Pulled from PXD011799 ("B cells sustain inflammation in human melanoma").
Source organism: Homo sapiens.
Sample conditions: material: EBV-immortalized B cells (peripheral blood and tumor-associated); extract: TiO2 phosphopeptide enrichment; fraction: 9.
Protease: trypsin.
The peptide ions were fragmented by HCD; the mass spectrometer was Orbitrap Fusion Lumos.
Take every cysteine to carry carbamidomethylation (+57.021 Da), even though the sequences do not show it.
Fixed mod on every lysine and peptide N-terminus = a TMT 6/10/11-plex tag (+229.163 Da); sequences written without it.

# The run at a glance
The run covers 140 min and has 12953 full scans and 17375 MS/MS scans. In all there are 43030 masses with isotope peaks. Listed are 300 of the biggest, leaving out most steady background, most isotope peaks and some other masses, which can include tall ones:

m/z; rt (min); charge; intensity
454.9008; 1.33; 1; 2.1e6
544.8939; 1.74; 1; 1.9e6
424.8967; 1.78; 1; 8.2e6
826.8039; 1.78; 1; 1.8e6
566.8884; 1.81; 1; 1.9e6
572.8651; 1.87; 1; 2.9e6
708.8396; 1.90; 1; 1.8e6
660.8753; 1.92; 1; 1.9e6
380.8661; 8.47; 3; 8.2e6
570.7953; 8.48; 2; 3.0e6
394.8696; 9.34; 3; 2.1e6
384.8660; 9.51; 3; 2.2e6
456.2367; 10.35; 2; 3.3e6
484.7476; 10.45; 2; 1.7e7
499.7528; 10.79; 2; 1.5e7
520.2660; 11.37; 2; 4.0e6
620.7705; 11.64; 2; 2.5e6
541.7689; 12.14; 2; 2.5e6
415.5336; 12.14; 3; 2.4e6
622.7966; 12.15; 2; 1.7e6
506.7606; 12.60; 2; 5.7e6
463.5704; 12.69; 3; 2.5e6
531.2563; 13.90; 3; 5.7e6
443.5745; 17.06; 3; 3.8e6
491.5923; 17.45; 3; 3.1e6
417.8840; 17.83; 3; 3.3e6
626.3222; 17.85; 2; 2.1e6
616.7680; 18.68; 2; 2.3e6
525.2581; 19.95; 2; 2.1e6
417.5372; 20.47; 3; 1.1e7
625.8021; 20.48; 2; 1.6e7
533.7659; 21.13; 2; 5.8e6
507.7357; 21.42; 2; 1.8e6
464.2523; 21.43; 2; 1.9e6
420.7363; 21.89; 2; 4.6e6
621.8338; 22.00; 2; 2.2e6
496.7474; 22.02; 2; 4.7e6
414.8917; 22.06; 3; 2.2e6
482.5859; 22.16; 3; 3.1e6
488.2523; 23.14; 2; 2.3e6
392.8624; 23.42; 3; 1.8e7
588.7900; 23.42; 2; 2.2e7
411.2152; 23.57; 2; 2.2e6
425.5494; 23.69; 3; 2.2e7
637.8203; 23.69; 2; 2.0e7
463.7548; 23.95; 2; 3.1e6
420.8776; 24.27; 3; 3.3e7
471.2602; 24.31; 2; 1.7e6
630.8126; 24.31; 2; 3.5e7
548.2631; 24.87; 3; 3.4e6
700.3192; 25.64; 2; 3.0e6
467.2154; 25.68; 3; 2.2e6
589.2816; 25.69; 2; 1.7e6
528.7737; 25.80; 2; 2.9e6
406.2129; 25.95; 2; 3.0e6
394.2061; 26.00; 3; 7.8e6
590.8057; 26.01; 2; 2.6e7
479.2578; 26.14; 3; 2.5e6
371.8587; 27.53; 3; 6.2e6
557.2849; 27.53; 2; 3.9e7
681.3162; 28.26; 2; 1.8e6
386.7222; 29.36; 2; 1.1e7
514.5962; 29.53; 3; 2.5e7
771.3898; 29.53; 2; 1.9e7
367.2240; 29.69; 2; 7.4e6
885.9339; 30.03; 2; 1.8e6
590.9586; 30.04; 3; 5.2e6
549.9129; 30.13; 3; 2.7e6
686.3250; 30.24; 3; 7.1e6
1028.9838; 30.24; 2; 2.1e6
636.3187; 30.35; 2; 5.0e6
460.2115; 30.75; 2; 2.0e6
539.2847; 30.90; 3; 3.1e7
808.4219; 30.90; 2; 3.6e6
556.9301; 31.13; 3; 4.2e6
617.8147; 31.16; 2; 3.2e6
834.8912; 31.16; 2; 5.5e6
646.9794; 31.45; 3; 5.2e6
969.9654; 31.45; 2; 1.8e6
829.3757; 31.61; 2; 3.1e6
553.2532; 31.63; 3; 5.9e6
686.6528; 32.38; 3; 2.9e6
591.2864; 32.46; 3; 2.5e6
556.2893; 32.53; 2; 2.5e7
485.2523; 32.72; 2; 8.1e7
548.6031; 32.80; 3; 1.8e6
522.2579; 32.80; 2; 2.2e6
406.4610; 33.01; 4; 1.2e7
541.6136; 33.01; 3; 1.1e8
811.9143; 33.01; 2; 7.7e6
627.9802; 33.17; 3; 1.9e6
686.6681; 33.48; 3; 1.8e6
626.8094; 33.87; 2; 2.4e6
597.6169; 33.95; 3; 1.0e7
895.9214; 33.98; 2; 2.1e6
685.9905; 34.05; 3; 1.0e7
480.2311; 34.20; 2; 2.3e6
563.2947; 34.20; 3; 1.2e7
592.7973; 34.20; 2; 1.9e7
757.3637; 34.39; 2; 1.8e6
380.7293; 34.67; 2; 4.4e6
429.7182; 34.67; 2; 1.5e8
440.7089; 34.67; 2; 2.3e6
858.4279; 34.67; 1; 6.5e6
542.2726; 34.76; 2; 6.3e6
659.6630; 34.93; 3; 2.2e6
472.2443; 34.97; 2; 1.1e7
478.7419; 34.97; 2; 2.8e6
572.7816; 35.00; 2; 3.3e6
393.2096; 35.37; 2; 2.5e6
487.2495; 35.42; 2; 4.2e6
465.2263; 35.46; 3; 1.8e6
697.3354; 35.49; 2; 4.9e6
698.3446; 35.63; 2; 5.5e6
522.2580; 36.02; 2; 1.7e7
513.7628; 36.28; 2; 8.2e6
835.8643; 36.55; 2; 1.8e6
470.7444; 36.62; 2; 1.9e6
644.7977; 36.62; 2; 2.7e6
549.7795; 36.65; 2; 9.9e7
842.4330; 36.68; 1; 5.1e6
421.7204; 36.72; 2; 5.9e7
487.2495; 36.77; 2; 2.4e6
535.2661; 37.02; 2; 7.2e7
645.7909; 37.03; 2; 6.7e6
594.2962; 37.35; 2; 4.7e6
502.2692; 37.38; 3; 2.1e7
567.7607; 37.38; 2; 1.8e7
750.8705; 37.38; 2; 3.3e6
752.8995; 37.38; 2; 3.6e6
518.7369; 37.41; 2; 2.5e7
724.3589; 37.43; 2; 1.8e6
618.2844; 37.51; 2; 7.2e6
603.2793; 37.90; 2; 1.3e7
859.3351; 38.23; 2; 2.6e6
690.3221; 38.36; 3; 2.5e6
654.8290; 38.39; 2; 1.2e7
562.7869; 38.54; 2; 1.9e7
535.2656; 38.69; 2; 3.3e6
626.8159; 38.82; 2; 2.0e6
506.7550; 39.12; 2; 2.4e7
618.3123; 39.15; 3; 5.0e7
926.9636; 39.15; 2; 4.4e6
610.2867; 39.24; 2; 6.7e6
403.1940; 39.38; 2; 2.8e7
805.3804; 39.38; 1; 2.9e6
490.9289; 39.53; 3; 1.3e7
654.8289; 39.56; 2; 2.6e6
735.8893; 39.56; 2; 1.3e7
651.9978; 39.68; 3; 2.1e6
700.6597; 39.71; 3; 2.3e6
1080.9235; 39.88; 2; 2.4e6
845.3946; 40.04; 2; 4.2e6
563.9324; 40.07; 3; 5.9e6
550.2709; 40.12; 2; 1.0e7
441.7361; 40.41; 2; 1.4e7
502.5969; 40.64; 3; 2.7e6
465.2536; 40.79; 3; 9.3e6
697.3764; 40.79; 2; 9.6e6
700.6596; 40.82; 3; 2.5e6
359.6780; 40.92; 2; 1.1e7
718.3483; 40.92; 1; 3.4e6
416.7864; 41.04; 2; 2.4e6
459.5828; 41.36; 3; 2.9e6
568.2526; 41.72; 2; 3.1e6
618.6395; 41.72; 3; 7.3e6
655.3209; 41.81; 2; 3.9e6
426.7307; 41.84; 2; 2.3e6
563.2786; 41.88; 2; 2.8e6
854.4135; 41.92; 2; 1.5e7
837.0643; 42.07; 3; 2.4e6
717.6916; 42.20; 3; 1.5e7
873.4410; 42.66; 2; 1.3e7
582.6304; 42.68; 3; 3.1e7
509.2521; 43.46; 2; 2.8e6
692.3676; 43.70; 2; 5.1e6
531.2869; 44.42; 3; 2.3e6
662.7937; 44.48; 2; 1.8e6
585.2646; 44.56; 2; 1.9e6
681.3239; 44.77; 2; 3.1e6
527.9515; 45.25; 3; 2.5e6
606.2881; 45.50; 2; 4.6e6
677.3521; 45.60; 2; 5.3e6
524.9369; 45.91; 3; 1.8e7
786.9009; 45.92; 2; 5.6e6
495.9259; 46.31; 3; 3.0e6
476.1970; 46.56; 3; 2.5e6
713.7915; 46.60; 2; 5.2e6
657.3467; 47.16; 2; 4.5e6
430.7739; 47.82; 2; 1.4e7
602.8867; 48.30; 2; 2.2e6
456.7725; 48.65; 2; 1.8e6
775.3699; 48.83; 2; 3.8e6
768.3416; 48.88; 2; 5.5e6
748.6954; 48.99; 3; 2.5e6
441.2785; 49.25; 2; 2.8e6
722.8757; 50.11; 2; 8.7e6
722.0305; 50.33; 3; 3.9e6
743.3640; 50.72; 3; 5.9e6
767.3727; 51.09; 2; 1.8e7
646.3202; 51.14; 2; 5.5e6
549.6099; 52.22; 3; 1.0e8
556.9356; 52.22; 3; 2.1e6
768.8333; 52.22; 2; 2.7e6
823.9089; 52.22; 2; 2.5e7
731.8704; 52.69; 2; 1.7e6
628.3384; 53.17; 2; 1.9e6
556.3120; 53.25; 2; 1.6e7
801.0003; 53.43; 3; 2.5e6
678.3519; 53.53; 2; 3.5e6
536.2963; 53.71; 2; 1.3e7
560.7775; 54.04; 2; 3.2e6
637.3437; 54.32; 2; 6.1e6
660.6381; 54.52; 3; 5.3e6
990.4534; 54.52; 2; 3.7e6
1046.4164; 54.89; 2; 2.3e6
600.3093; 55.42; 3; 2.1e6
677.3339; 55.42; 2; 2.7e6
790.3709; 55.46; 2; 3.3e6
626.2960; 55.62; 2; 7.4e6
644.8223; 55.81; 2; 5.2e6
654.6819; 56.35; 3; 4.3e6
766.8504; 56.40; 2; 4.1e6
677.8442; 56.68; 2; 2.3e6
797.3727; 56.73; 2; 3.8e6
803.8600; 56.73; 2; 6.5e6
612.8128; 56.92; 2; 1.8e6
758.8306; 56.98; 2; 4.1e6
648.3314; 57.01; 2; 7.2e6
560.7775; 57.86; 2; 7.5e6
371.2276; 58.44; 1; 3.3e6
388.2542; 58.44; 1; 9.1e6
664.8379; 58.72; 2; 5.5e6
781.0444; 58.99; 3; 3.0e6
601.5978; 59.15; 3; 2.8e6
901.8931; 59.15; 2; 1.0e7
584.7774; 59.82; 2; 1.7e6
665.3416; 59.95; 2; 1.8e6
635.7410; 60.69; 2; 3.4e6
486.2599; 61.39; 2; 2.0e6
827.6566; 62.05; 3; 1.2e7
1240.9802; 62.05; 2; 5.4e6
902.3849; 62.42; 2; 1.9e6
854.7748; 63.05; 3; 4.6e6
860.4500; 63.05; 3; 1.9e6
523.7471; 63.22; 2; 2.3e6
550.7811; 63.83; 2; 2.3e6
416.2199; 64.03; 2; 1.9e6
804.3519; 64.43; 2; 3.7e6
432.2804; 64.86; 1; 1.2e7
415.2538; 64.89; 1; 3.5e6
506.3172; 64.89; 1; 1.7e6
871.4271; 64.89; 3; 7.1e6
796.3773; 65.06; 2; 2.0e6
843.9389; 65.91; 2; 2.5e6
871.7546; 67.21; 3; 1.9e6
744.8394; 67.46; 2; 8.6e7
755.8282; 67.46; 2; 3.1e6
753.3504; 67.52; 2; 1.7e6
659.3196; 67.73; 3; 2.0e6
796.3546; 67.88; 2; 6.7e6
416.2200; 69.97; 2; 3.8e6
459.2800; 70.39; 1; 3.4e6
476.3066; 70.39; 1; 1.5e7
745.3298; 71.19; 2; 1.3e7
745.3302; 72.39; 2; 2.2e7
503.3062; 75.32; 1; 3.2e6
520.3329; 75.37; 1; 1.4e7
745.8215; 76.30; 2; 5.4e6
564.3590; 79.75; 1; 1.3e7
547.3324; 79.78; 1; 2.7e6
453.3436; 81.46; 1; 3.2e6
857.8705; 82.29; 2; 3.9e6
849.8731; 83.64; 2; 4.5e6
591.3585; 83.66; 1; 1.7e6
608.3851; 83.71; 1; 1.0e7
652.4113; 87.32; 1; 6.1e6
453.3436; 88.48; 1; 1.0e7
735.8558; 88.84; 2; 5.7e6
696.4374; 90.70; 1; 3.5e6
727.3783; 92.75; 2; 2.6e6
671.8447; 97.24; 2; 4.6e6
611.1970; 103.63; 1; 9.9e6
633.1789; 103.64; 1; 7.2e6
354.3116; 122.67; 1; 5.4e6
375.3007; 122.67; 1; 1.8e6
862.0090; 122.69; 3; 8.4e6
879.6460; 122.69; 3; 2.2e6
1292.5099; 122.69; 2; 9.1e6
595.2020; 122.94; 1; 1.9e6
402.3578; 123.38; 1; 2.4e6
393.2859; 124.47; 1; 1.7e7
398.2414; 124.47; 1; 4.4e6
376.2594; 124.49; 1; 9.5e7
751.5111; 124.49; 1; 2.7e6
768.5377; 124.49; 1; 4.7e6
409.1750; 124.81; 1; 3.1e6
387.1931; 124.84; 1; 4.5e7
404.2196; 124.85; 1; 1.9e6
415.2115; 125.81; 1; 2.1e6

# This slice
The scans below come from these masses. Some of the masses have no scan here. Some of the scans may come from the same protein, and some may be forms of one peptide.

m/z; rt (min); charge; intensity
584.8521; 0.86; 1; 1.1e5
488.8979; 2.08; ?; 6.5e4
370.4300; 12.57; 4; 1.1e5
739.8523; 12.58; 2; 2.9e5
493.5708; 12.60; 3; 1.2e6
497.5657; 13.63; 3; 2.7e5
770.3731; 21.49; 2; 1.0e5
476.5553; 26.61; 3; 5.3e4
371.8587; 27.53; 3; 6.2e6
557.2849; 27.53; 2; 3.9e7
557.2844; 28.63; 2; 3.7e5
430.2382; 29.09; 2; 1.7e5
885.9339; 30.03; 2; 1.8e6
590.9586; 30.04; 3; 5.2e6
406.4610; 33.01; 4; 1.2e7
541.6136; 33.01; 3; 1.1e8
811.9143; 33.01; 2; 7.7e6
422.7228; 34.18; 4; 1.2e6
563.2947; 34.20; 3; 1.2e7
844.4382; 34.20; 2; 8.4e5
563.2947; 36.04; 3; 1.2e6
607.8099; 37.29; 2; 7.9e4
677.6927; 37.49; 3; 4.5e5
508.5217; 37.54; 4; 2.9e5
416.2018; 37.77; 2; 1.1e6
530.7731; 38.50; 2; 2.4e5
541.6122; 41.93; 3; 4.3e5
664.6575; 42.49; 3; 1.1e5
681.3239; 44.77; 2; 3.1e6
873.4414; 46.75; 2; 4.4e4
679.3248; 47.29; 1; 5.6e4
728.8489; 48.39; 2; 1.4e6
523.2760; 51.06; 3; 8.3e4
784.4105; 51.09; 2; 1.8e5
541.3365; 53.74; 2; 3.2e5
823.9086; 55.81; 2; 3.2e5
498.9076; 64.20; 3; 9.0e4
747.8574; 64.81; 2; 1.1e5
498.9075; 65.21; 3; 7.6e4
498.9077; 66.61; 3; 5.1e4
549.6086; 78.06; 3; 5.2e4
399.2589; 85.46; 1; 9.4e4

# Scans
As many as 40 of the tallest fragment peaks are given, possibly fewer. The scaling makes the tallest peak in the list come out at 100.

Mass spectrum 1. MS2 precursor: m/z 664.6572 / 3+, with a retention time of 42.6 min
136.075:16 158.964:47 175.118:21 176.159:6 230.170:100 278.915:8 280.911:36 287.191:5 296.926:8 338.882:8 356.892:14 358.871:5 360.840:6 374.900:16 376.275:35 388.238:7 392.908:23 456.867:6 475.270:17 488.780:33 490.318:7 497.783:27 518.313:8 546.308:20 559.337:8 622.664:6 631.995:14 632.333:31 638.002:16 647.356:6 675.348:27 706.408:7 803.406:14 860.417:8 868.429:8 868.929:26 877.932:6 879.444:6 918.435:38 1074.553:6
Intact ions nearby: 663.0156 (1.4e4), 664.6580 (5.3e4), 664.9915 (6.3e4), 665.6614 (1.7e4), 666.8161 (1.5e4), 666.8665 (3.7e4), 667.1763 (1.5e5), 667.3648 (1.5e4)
Annotated peaks: y1 +K 376.275 | y2 +N 490.318 | b1 +G 287.191 | b2 +T 388.238 | b3 +S 475.270 | b4 +A 546.308 | b5 +E 675.348 | b6 +Q 803.406 | b7 +D 918.435 | y3-H3PO4 559.337 | y4-H3PO4 706.408 | y6-H3PO4++ 488.780 | a4 518.313 | a5 647.356 | parent-H3PO4+++ 631.995 | cleaved tag 230.170
Peptide: GTSAEQDNRFS(ph)NK, firm, 99%

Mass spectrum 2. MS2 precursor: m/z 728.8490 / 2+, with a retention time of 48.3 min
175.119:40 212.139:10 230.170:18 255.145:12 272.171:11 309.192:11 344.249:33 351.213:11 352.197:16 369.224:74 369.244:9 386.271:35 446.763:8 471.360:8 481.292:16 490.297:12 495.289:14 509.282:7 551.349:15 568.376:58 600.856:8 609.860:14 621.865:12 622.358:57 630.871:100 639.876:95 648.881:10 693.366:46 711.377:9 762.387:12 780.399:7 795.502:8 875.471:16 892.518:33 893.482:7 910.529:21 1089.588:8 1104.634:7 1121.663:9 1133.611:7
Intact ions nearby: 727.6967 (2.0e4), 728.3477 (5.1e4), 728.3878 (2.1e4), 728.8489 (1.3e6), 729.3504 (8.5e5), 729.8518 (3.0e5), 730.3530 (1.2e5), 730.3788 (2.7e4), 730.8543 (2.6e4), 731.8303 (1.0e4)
Annotated peaks: y1 +R 175.119 | y2 +P 272.171 | y3 +P 369.224 | b1 +R 386.271 | y2-NH3 255.145 | y3-H2O 351.213 | y3-NH3 352.197 | y5-H3PO4 509.282 | y7-H3PO4 693.366 | b3-H3PO4 568.376 | a2 471.360 | cleaved tag 230.170
Peptide: RLS(ph)PSAS(ph)PPR, tentative, 60% / RLS(ph)PS(ph)ASPPR, tentative, 40%
Localization is not certain.

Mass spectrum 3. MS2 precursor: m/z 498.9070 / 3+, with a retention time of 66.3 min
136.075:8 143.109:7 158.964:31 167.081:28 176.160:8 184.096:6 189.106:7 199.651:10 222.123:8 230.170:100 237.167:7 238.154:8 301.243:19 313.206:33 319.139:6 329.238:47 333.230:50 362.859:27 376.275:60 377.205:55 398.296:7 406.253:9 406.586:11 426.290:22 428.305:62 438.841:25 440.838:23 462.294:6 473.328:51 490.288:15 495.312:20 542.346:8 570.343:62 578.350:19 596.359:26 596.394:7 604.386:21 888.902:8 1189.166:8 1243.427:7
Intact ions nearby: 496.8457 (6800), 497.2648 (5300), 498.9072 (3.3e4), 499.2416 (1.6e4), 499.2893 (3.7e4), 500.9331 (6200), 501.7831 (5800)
Annotated peaks: y1 +K 376.275 | y2 +P 473.328 | y2++ 237.167 | b1 +M(ox) 377.205 | b2 +I 490.288 | y3-H3PO4 542.346 | b2-CH4SO 426.290 | a2 462.294 | cleaved tag 230.170
Peptide: M(ox)IST(ph)PS(ph)PK, tentative, 50% / M(ox)IS(ph)TPS(ph)PK, speculative, 35% / M(ox)IS(ph)T(ph)PSPK, speculative, 15%
Localization is not certain.

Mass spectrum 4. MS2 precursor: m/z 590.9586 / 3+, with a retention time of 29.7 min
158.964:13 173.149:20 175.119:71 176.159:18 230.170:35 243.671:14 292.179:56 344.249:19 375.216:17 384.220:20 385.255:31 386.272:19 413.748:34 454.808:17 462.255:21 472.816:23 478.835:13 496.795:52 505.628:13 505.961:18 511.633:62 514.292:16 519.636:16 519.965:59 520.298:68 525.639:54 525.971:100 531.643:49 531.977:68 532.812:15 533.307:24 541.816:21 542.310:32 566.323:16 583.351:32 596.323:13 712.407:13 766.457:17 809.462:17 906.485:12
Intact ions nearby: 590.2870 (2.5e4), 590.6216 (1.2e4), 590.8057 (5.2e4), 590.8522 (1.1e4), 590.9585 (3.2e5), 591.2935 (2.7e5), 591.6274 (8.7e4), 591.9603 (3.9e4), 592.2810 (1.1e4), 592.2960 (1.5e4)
Annotated peaks: y1 +R 175.119 | y3 +PI 385.255 | y7++ 413.748 | b1 +R 386.272 | y6-NH3 712.407 | y7-NH3 809.462 | y9-H3PO4++ 496.795 | b3-H3PO4 583.351 | b3-H3PO4++ 292.179 | cleaved tag 230.170
Peptide: RQS(ph)PS(ph)PSTRPIR, good, 90%

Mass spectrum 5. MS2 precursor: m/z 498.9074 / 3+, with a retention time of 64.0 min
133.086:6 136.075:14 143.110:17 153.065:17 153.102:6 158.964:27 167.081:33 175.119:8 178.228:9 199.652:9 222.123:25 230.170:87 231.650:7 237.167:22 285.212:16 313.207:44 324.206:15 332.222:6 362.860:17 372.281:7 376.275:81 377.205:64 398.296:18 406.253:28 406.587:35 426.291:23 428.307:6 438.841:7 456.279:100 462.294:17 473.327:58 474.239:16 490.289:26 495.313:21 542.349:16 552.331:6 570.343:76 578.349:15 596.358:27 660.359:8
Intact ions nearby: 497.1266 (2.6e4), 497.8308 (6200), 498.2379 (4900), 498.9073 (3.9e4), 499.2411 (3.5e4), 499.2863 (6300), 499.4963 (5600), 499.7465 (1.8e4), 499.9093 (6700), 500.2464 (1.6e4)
Annotated peaks: y1 +K 376.275 | y2 +P 473.327 | y2++ 237.167 | b1 +M(ox) 377.205 | b2 +I 490.289 | y3-H3PO4 542.349 | b2-CH4SO 426.291 | b4-H3PO4 660.359 | a2 462.294 | cleaved tag 230.170
Peptide: M(ox)IST(ph)PS(ph)PK, fair, 70% / M(ox)IS(ph)TPS(ph)PK, speculative, 30%
Localization is not certain.

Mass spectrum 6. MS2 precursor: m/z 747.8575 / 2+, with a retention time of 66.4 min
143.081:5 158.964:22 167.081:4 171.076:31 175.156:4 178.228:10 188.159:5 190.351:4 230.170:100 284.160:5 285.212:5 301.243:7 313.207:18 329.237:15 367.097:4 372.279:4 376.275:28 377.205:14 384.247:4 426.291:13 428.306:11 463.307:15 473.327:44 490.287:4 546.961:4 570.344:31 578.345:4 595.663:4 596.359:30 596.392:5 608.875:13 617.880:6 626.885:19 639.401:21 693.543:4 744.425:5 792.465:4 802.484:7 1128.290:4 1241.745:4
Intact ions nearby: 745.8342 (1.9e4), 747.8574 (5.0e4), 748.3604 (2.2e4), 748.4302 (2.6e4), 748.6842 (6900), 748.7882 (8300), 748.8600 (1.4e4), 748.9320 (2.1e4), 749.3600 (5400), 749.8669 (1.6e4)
Annotated peaks: y1 +K 376.275 | y2 +P 473.327 | b1 +M(ox) 377.205 | b2 +I 490.287 | y4-H3PO4 639.401 | b2-CH4SO 426.291 | cleaved tag 230.170
Peptide: M(ox)IST(ph)PS(ph)PK, tentative, 55% / M(ox)IS(ph)TPS(ph)PK, speculative, 35%
Localization is not certain.

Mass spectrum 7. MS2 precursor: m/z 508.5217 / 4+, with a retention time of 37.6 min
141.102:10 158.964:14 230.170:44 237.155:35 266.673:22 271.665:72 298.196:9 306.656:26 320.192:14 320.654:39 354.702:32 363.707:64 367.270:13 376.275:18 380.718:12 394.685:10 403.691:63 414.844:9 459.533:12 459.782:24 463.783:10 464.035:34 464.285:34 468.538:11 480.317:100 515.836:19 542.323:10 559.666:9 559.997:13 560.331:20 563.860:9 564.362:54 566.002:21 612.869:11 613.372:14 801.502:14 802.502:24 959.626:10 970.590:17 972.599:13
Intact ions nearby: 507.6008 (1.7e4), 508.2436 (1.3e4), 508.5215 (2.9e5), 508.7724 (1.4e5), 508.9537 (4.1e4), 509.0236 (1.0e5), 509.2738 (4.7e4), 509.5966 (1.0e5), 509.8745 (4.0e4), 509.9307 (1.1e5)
Annotated peaks: y1 +K 376.275 | y2++ +K 367.270 | y4 +PE 959.626 | y4++ 480.317 | y5++ +A 515.836 | y6++ +P 564.362 | b2++ +SR 237.155 | b3++ +S(ph) 320.654 | b3-H3PO4 542.323 | b3-H3PO4++ 271.665 | b4-H3PO4++ 320.192 | b5-H3PO4++ 403.691 | cleaved tag 230.170
Peptide: SRS(ph)PS(ph)PAPEKK, firm, 99%

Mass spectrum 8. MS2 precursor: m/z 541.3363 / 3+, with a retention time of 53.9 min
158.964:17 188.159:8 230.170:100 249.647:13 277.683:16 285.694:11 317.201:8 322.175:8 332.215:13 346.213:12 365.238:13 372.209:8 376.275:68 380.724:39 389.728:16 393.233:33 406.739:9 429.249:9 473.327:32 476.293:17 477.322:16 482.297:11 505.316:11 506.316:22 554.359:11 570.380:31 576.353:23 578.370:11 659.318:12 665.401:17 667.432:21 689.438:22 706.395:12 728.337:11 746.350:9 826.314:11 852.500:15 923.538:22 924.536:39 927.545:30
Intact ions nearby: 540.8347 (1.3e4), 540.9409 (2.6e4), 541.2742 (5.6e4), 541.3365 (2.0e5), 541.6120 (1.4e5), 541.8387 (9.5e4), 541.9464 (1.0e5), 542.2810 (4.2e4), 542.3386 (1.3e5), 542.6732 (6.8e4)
Annotated peaks: y1 +K 376.275 | y2 +P 473.327 | y3 +P 570.380 | y3++ 285.694 | y4 +P 667.432 | cleaved tag 230.170
Peptide: RRVSHSPPPK picked at isotope +3, fair, 65% / another sequence or form, speculative, 35%

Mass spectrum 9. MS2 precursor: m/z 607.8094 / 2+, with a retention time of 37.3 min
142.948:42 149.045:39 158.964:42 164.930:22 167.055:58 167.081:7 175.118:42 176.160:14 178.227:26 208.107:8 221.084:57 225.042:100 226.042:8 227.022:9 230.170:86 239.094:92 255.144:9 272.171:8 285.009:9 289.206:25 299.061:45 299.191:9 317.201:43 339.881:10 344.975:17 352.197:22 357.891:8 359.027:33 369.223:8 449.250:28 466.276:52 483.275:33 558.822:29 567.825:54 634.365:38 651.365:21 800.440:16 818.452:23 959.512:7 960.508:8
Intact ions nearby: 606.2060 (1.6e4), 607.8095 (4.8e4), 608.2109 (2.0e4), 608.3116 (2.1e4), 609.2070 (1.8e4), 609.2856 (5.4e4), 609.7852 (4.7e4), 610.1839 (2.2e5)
Annotated peaks: y1 +R 175.118 | y2 +P 272.171 | y3 +P 369.223 | y4 +P 466.276 | y6 +PA 634.365 | b1 +S 317.201 | y2-NH3 255.144 | y3-NH3 352.197 | y4-NH3 449.250 | y8-H3PO4 800.440 | b3-H3PO4 483.275 | b5-H3PO4 651.365 | a1 289.206 | parent-H3PO4++ 558.822 | cleaved tag 230.170
Peptide: SPS(ph)PAPPPR, fair, 80% / S(ph)PSPAPPPR, speculative, 20%
Localization is not certain.

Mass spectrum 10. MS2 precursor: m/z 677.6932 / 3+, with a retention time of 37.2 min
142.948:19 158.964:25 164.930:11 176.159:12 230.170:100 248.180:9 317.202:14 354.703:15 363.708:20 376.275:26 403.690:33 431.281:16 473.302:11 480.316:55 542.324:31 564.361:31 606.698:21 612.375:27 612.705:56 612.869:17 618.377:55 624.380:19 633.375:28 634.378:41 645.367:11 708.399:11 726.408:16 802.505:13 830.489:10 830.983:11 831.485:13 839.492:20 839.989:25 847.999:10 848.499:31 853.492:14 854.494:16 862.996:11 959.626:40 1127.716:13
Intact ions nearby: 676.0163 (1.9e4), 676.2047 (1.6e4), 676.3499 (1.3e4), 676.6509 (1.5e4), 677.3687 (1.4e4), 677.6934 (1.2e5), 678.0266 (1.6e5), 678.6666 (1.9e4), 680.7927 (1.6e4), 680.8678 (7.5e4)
The same neutral mass as scan 7, at another charge and at about the same time. Shared peaks include scan 7's y1, y4, y4++ and y6++.
Annotated peaks: y1 +K 376.275 | y4 +PEK 959.626 | y4++ 480.316 | y6 +PA 1127.716 | y6++ 564.361 | b1 +S 317.202 | b2 +R 473.302 | b3-H3PO4 542.324 | b5-H3PO4++ 403.690 | cleaved tag 230.170
Peptide: SRS(ph)PS(ph)PAPEKK, firm, 99%

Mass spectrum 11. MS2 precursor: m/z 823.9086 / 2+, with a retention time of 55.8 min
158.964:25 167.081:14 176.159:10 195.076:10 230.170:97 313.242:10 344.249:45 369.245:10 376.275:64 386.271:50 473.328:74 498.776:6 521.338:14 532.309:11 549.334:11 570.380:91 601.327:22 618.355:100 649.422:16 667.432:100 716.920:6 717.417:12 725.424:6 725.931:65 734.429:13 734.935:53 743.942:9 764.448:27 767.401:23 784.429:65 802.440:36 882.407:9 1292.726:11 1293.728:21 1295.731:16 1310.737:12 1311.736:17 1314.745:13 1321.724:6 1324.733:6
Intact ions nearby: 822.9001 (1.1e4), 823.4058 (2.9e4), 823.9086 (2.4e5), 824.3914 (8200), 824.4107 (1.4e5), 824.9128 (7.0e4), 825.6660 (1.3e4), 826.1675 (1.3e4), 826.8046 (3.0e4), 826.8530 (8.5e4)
Annotated peaks: y1 +K 376.275 | y2 +P 473.328 | y3 +P 570.380 | y4 +P 667.432 | b1 +R 386.271 | b2 +Y 549.334 | y4-H2O 649.422 | b2-NH3 532.309 | b3-H3PO4 618.355 | b5-H3PO4 882.407 | a2 521.338 | cleaved tag 230.170
Peptide: RYS(ph)PS(ph)PPPK, firm, 99%

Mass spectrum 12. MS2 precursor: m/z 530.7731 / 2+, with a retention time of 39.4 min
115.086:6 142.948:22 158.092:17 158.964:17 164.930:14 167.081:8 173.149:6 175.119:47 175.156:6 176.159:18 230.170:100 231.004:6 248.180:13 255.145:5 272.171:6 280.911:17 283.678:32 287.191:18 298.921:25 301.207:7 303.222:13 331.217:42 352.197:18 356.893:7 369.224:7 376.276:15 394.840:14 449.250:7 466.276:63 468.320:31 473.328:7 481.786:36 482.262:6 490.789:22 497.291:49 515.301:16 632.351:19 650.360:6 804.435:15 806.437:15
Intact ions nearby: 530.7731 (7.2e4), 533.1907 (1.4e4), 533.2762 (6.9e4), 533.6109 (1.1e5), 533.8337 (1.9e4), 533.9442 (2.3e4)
Annotated peaks: y1 +R 175.119 | y2 +P 272.171 | y3 +P 369.224 | y4 +P 466.276 | b1 +T 331.217 | y1-NH3 158.092 | y2-NH3 255.145 | y3-NH3 352.197 | y4-NH3 449.250 | y6-H3PO4 632.351 | b3-H3PO4 497.291 | a1 303.222 | parent-H3PO4++ 481.786 | cleaved tag 230.170
Peptide: TPS(ph)PPPR, firm, 98%

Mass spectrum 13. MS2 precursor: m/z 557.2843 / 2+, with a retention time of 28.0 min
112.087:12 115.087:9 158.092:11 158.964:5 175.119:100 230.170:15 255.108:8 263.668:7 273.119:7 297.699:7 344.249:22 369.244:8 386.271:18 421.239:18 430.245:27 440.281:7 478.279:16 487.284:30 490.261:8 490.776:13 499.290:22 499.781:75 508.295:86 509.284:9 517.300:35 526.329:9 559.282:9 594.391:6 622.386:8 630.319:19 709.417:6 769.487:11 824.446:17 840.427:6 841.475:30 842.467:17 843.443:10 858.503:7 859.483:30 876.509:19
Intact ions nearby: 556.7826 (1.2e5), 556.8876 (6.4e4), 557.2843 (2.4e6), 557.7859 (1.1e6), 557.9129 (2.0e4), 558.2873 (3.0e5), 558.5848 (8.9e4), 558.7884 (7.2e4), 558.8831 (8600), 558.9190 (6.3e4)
Annotated peaks: y1 +R 175.119 | y4 +LSD 490.261 | b1 +R 386.271 | y1-NH3 158.092 | y2-NH3 273.119 | y5-H3PO4 559.282 | y6-H3PO4 630.319 | b2-NH3 440.281 | b3-H3PO4 526.329 | b6-H3PO4 841.475 | b6-H3PO4++ 421.239 | parent-H3PO4++ 508.295 | imm R-NH3 112.087 | cleaved tag 230.170
Peptide: RAS(ph)LSDR, firm, 98%

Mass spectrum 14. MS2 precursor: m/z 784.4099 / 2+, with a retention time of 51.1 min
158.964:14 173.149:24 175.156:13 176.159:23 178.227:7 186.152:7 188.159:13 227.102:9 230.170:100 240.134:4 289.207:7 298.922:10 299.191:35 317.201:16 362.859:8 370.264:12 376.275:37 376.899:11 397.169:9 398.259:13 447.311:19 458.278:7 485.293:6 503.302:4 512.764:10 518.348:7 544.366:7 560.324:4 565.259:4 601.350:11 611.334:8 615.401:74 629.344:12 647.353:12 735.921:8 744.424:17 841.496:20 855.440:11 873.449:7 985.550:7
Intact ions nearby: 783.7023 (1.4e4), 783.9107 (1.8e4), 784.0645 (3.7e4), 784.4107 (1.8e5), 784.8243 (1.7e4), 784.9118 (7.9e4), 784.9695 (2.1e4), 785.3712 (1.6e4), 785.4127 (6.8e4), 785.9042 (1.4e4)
Annotated peaks: y1 +K 376.275 | y2 +A 447.311 | y3 +A 518.348 | y4 +P 615.401 | y6 +PE 841.496 | y8 +GS 985.550 | b1 +S(ph) 397.169 | b2-H3PO4 398.259 | b3-H3PO4 485.293 | b3-H2O 565.259 | b5-H3PO4 629.344 | b7-H3PO4 855.440 | internal PAA 240.134 | cleaved tag 230.170
Peptide: S(ph)VSGSPEPAAK, good, 85% / SVSGS(ph)PEPAAK, speculative, 10% / SVS(ph)GSPEPAAK, speculative, 5%
Localization is not certain.

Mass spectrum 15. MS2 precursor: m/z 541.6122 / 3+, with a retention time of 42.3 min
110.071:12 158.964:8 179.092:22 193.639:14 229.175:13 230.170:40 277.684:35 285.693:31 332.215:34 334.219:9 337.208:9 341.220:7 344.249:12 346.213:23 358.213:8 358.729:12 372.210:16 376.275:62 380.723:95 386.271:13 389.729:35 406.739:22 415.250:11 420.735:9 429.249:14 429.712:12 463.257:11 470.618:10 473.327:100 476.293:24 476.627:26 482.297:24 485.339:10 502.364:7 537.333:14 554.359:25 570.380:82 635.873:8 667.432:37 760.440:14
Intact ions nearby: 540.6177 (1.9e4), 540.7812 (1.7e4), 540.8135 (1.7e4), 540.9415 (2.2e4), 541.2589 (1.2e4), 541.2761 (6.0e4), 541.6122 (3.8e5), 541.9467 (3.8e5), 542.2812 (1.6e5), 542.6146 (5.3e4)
Annotated peaks: y1 +K 376.275 | y2 +P 473.327 | y3 +P 570.380 | y3++ 285.693 | y4 +P 667.432 | y4++ 334.219 | b1 +R 386.271 | b1++ 193.639 | b2 +V 485.339 | b3-H3PO4 554.359 | b3-H3PO4++ 277.684 | b4-H3PO4++ 346.213 | b5-H3PO4++ 429.712 | imm H 110.071 | cleaved tag 230.170
Peptide: RVS(ph)HS(ph)PPPK, firm, 99%

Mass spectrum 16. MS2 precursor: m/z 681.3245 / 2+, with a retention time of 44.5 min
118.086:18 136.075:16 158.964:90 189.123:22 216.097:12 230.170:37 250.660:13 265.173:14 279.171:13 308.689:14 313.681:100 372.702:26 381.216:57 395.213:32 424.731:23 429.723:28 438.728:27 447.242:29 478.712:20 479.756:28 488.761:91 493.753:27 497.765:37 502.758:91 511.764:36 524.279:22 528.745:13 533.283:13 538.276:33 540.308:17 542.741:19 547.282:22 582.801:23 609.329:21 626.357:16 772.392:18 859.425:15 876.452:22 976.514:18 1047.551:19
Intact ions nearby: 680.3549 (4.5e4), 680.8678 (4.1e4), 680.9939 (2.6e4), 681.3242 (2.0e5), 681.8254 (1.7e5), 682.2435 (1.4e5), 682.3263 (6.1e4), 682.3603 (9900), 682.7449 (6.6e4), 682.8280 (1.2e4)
Annotated peaks: y1 +V 118.086 | y2 +A 189.123 | b3-NH3 540.308 | b4-H3PO4 626.357 | b5-H3PO4++ 395.213 | b6-H3PO4 876.452 | b6-H3PO4++ 438.728 | b6-H2O++ 478.712 | b7-H3PO4++ 502.758 | b7-H2O++ 542.741 | b8-H3PO4++ 538.276 | imm Y 136.075 | cleaved tag 230.170
Peptide: NRGS(ph)YSQAAV, firm, 98%

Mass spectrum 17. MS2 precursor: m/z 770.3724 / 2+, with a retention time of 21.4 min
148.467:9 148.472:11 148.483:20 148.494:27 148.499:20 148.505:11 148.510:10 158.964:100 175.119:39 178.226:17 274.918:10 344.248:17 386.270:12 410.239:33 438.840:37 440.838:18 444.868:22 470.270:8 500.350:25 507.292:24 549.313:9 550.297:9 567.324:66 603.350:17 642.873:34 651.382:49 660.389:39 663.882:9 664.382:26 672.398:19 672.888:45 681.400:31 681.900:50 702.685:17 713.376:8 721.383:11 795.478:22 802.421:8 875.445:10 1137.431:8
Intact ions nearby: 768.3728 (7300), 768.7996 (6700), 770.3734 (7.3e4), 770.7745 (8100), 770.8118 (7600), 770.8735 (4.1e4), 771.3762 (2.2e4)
Annotated peaks: y1 +R 175.119 | y4 +PPT 470.270 | y5 +P 567.324 | b1 +R 386.270 | y5-H2O 549.313 | y5-NH3 550.297 | y9-NH3 1137.431 | b5-H3PO4 875.445 | parent-H3PO4++ 721.383
Peptide: RRS(ph)PS(ph)PPPTR, good, 90%

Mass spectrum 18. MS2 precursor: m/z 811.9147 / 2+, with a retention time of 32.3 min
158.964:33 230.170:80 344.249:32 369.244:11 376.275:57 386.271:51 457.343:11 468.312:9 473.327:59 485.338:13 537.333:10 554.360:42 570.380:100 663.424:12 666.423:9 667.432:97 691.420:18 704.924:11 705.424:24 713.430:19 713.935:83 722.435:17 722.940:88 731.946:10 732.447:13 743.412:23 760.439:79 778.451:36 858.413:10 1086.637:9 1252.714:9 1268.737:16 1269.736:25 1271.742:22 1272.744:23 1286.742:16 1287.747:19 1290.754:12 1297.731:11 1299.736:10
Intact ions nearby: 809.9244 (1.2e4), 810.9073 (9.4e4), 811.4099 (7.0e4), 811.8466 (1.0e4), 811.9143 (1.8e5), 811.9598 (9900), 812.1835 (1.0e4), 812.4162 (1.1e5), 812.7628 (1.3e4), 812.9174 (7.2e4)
Same neutral mass as scan 15, at another charge, but 10 min earlier. The peaks in common include scan 15's b1, b2, y1, y2, y3 and y4.
Annotated peaks: y1 +K 376.275 | y2 +P 473.327 | y3 +P 570.380 | y4 +P 667.432 | b1 +R 386.271 | b2 +V 485.338 | b2-NH3 468.312 | b3-H3PO4 554.360 | b4-H3PO4 691.420 | b5-H3PO4 858.413 | a2 457.343 | cleaved tag 230.170
Peptide: RVS(ph)HS(ph)PPPK, firm, 99%

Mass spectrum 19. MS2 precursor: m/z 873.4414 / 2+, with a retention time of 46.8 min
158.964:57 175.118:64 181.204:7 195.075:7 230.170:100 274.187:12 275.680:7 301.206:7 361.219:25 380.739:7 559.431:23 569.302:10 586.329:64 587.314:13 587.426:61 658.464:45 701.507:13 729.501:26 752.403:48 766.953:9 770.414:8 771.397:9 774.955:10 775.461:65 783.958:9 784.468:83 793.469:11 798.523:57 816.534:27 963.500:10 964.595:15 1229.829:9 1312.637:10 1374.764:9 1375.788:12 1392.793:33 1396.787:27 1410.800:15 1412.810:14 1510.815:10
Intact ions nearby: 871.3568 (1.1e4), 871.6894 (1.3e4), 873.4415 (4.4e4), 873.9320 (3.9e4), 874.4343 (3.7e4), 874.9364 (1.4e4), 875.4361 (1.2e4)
Annotated peaks: y1 +R 175.118 | y2 +V 274.187 | y3 +S 361.219 | y5 +PQ 586.329 | b1 +K 587.426 | b2 +A 658.464 | b3 +A 729.501 | y5-NH3 569.302 | y7-H3PO4 752.403 | b4-H3PO4 798.523 | a1 559.431 | a3 701.507 | cleaved tag 230.170
Peptide: KAAS(ph)PS(ph)PQSVR, firm, 99%

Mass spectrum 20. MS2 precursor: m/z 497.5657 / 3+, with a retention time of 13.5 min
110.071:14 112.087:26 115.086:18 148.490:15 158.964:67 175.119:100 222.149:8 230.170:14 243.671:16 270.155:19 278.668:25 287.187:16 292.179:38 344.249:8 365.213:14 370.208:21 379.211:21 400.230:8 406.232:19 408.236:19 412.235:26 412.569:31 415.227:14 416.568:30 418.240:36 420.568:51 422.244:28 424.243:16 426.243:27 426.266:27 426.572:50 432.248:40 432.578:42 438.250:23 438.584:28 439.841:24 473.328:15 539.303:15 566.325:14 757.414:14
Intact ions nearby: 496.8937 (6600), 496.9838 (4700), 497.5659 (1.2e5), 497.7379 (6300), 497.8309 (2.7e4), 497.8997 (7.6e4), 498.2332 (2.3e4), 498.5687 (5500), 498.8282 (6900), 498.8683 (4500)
Annotated peaks: y1 +R 175.119 | y4++ +PQR 278.668 | b2++ +RG 222.149 | y4-NH3 539.303 | y4-NH3++ 270.155 | b2-NH3 426.266 | b4-H3PO4++ 292.179 | imm R-NH3 112.087 | cleaved tag 230.170
Peptide: RGAS(ph)SS(ph)PQRR, fair, 65% / RGAS(ph)S(ph)SPQRR, speculative, 15% / RGASS(ph)S(ph)PQRR, speculative, 10%
Localization is not certain.

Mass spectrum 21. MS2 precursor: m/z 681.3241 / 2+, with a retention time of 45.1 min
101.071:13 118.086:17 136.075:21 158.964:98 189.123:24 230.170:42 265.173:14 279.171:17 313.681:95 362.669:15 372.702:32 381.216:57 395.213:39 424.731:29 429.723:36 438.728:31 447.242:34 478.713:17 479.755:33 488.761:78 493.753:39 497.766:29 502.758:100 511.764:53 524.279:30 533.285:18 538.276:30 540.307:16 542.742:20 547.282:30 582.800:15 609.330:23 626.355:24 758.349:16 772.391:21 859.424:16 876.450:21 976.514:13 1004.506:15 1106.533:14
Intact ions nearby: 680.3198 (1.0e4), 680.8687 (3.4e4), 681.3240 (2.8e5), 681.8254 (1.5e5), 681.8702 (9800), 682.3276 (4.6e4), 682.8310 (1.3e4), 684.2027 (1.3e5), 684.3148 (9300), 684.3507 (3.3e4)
Annotated peaks: y1 +V 118.086 | y2 +A 189.123 | b3-NH3 540.307 | b4-H3PO4 626.355 | b5-H3PO4++ 395.213 | b6-H3PO4 876.450 | b6-H3PO4++ 438.728 | b6-H2O++ 478.713 | b7-H3PO4 1004.506 | b7-H3PO4++ 502.758 | b7-H2O++ 542.742 | b8-H3PO4++ 538.276 | imm Q 101.071 | imm Y 136.075 | cleaved tag 230.170
Peptide: NRGS(ph)YSQAAV, firm, 99%

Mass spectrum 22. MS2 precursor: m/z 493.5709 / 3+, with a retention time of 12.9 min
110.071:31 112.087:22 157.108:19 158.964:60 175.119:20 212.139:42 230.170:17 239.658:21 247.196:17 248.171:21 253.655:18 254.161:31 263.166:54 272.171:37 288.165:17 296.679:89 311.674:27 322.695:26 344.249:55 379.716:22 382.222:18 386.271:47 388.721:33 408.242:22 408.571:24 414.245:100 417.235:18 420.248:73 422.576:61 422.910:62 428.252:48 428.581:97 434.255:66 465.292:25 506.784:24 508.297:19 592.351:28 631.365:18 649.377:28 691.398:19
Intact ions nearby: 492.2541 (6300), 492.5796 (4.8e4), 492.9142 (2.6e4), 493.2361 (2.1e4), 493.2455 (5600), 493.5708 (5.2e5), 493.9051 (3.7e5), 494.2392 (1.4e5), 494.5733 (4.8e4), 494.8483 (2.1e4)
Annotated peaks: y1 +R 175.119 | y2 +P 272.171 | y4++ +PR 263.166 | b1 +R 386.271 | y1-H2O 157.108 | y2-H2O 254.161 | y4-NH3 508.297 | y6-H3PO4 691.398 | b2-NH3++ 253.655 | b3-H3PO4 592.351 | b3-H3PO4++ 296.679 | imm H 110.071 | imm R-NH3 112.087 | cleaved tag 230.170
Peptide: RHS(ph)PS(ph)PRPR, firm, 99%

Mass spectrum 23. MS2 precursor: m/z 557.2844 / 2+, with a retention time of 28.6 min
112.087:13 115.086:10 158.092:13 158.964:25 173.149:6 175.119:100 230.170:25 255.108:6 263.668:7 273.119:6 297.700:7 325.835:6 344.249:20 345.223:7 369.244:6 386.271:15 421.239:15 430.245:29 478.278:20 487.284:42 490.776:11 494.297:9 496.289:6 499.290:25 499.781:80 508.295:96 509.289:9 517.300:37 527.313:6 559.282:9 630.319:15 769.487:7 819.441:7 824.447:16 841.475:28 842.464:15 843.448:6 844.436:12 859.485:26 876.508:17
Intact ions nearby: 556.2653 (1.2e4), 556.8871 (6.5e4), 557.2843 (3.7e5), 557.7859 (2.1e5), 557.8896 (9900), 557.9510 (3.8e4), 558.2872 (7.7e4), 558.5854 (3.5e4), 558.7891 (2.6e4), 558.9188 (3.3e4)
Annotated peaks: y1 +R 175.119 | b1 +R 386.271 | y1-NH3 158.092 | y2-NH3 273.119 | y5-H3PO4 559.282 | y6-H3PO4 630.319 | b3-NH3 527.313 | b6-H3PO4 841.475 | b6-H3PO4++ 421.239 | parent-H3PO4++ 508.295 | imm R-NH3 112.087 | cleaved tag 230.170
Peptide: RASLS(ph)DR, tentative, 50% / RAS(ph)LSDR, tentative, 45%
Localization is not certain.

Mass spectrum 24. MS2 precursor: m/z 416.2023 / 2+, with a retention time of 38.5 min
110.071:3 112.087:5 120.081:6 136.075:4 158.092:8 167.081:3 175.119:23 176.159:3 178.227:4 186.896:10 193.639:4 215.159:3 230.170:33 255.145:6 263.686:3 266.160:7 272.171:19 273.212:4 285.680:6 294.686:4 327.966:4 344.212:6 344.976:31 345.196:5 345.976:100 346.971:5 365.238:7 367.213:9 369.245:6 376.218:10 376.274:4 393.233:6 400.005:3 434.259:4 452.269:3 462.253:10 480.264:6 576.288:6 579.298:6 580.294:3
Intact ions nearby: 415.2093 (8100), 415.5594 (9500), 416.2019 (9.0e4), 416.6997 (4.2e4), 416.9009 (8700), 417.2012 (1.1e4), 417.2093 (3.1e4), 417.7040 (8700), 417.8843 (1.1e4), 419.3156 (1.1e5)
Annotated peaks: none
Peptide: no reliable match

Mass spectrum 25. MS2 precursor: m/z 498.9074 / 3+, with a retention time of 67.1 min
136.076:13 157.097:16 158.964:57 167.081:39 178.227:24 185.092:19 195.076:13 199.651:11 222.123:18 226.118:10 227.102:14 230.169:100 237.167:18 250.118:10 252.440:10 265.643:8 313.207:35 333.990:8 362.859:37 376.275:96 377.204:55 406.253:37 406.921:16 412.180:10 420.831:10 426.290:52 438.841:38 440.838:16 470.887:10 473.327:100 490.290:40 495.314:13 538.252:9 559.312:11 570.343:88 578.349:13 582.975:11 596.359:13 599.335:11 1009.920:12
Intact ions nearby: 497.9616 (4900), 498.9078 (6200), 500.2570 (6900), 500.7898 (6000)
Annotated peaks: y1 +K 376.275 | y2 +P 473.327 | y2++ 237.167 | b1 +M(ox) 377.204 | b2 +I 490.290 | b2-CH4SO 426.290 | b3-H2O 559.312 | cleaved tag 230.169
Peptide: M(ox)IST(ph)PS(ph)PK, tentative, 40% / M(ox)IS(ph)TPS(ph)PK, speculative, 35% / M(ox)IS(ph)T(ph)PSPK, speculative, 20%
Localization is not certain.

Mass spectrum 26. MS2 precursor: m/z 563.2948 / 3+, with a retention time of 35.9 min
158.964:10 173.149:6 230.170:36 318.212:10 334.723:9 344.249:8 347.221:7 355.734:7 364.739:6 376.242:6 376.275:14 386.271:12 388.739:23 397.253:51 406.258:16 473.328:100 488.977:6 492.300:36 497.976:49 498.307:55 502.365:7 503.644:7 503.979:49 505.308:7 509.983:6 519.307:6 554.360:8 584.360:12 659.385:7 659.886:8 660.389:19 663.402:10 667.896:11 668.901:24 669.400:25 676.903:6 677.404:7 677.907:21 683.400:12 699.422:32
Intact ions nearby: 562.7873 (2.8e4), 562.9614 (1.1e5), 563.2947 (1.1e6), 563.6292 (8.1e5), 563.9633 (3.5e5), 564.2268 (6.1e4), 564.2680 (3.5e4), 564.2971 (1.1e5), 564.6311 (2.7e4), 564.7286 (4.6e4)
Annotated peaks: y1 +K 376.275 | y2 +P 473.328 | y4 +PE 699.422 | b1 +R 386.271 | y3-H2O 584.360 | b3-H3PO4 554.360 | b4-H3PO4++ 355.734 | cleaved tag 230.170
Peptide: RVS(ph)RT(ph)PEPK, firm, 99%

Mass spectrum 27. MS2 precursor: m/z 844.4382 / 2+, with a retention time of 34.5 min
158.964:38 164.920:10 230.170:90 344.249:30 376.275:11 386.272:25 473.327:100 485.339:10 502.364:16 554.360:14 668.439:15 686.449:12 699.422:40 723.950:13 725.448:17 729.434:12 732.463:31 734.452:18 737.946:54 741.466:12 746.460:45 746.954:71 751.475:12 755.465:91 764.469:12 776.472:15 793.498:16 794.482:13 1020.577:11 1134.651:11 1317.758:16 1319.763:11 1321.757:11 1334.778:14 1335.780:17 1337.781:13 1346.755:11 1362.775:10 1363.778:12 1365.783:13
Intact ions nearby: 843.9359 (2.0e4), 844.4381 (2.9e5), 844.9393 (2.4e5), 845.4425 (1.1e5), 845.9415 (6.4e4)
The same neutral mass as scan 26, in a different charge state. Recurring here: that scan's b1, y1, y2 and y4.
Annotated peaks: y1 +K 376.275 | y2 +P 473.327 | y4 +PE 699.422 | b1 +R 386.272 | b2 +V 485.339 | b3-H3PO4 554.360 | cleaved tag 230.170
Peptide: RVS(ph)RT(ph)PEPK, firm, 99%

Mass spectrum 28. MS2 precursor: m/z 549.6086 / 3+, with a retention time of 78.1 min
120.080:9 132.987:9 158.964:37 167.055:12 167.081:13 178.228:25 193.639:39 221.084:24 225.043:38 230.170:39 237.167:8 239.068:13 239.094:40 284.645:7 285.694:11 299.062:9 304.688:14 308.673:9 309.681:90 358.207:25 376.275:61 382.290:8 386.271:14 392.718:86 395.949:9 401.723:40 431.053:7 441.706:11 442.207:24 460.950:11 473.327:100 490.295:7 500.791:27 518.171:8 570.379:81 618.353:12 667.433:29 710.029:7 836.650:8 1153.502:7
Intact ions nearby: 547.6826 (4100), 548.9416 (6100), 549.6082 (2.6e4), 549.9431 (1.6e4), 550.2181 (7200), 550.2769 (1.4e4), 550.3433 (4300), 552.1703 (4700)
Same neutral mass as scan 11, in a different charge state, but 22 min later. Recurring here: scan 11's b1, y1, y2, y3 and y4.
Annotated peaks: y1 +K 376.275 | y2 +P 473.327 | y2++ 237.167 | y3 +P 570.379 | y3++ 285.694 | y4 +P 667.433 | b1 +R 386.271 | b1++ 193.639 | b3-H3PO4 618.353 | b3-H3PO4++ 309.681 | b4-H3PO4++ 358.207 | b5-H3PO4++ 441.706 | cleaved tag 230.170
Peptide: RYS(ph)PS(ph)PPPK, firm, 99%

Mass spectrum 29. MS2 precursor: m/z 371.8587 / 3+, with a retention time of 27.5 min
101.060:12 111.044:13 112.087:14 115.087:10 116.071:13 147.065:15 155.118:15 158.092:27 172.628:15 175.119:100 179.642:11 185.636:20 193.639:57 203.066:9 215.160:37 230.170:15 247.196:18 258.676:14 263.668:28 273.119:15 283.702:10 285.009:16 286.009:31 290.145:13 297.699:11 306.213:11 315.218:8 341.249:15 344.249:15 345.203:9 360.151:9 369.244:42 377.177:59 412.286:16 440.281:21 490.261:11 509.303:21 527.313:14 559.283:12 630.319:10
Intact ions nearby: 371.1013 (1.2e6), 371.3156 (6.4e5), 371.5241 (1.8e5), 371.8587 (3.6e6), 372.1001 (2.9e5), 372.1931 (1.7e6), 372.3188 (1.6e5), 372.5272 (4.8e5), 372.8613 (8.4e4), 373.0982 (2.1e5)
Annotated peaks: y1 +R 175.119 | y2 +D 290.145 | y3 +S 377.177 | y4 +L 490.261 | b1++ +R 193.639 | y1-NH3 158.092 | y2-NH3 273.119 | y3-NH3 360.151 | y5-H3PO4 559.283 | y6-H3PO4 630.319 | b2-NH3 440.281 | b3-H3PO4++ 263.668 | internal SD 203.066 | imm R-NH3 112.087 | cleaved tag 230.170
Peptide: RAS(ph)LSDR, firm, 99%

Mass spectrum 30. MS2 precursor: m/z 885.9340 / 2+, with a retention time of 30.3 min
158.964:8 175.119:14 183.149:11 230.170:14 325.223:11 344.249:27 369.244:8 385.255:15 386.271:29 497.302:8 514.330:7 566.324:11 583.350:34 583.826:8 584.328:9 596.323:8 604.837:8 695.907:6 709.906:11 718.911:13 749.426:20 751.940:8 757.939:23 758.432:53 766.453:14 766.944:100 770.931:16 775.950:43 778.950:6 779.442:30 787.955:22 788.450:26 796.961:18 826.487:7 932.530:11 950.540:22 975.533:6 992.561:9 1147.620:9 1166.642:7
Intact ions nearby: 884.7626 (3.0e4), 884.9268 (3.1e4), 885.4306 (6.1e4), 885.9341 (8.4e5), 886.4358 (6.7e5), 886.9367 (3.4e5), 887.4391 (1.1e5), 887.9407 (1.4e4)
Same neutral mass as scan 4, at another charge. The peaks in common include scan 4's b1, y1 and y3.
Annotated peaks: y1 +R 175.119 | y3 +PI 385.255 | y7 826.487 | b1 +R 386.271 | b2 +Q 514.330 | y9-H3PO4 992.561 | b2-NH3 497.302 | b3-H3PO4 583.350 | cleaved tag 230.170
Peptide: RQS(ph)PS(ph)PSTRPIR, good, 90% / RQS(ph)PSPS(ph)TRPIR, speculative, 5%
Localization is not certain.

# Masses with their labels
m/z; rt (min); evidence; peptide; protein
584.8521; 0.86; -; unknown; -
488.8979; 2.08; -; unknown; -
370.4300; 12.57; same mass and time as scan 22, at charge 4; RHS(ph)PS(ph)PRPR; SRRM1
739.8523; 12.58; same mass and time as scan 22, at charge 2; RHS(ph)PS(ph)PRPR; SRRM1
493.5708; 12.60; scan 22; RHS(ph)PS(ph)PRPR; SRRM1
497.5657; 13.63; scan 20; RGAS(ph)SS(ph)PQRR (site uncertain); SRRM1
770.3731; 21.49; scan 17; RRS(ph)PS(ph)PPPTR; SRRM1
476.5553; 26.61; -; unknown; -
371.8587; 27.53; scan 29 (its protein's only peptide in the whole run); RAS(ph)LSDR; PPP1R16B (rests on one peptide)
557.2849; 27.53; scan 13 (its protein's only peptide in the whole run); RAS(ph)LSDR; PPP1R16B (rests on one peptide)
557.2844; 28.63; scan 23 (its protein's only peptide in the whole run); RASLS(ph)DR (site uncertain); PPP1R16B (rests on one peptide)
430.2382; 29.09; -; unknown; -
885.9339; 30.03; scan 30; RQS(ph)PS(ph)PSTRPIR (site uncertain); SRRM1
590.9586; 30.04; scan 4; RQS(ph)PS(ph)PSTRPIR; SRRM1
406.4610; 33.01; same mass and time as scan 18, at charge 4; RVS(ph)HS(ph)PPPK; SRRM1
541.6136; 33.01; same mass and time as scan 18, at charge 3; RVS(ph)HS(ph)PPPK; SRRM1
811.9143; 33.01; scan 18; RVS(ph)HS(ph)PPPK; SRRM1
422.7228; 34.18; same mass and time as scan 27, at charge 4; RVS(ph)RT(ph)PEPK; SRRM1
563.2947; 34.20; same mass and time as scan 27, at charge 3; RVS(ph)RT(ph)PEPK; SRRM1
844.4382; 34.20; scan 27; RVS(ph)RT(ph)PEPK; SRRM1
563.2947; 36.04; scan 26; RVS(ph)RT(ph)PEPK; SRRM1
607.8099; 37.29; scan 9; SPS(ph)PAPPPR (site uncertain); SRRM1
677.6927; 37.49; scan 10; SRS(ph)PS(ph)PAPEKK; SRRM1
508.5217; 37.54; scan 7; SRS(ph)PS(ph)PAPEKK; SRRM1
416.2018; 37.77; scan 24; unknown; -
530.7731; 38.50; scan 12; TPS(ph)PPPR; SRRM1
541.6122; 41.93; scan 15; RVS(ph)HS(ph)PPPK; SRRM1
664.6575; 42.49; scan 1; GTSAEQDNRFS(ph)NK; SRRM1
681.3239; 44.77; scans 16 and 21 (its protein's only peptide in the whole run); NRGS(ph)YSQAAV; HLA-F (rests on one peptide)
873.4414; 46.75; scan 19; KAAS(ph)PS(ph)PQSVR; SRRM1
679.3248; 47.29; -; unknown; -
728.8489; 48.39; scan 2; RLS(ph)PSAS(ph)PPR (site uncertain); SRRM1
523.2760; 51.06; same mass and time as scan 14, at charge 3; S(ph)VSGSPEPAAK (site uncertain); SRRM1
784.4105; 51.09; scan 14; S(ph)VSGSPEPAAK (site uncertain); SRRM1
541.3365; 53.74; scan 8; RRVSHSPPPK picked at isotope +3 (uncertain); SRRM1, if the peptide is right
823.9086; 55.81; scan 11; RYS(ph)PS(ph)PPPK; SRRM1
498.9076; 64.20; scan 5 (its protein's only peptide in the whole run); M(ox)IST(ph)PS(ph)PK (site uncertain); NCBP3 (rests on one peptide)
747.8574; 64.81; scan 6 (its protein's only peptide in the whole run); M(ox)IST(ph)PS(ph)PK (site uncertain); NCBP3 (rests on one peptide)
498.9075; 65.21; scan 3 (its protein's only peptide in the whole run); M(ox)IST(ph)PS(ph)PK (site uncertain); NCBP3 (rests on one peptide)
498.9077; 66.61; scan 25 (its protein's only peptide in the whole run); M(ox)IST(ph)PS(ph)PK (site uncertain); NCBP3 (rests on one peptide)
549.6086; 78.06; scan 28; RYS(ph)PS(ph)PPPK; SRRM1
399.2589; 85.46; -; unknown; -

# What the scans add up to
- Scans 1, 2, 4, 7, 9, 10, 11, 12, 14, 15, 17, 18, 19, 20, 22, 26, 27, 28 and 30: 14 peptides of Serine/arginine repetitive matrix protein 1 (SRRM1, Q8IYB3). These scans cover residues 8-20, 207-217, 387-396, 547-556, 560-568, 581-587, 603-611, 634-642, 681-689, 702-731, 735-745 and 752-762 of its 904 residues. Scan 8 may belong here too.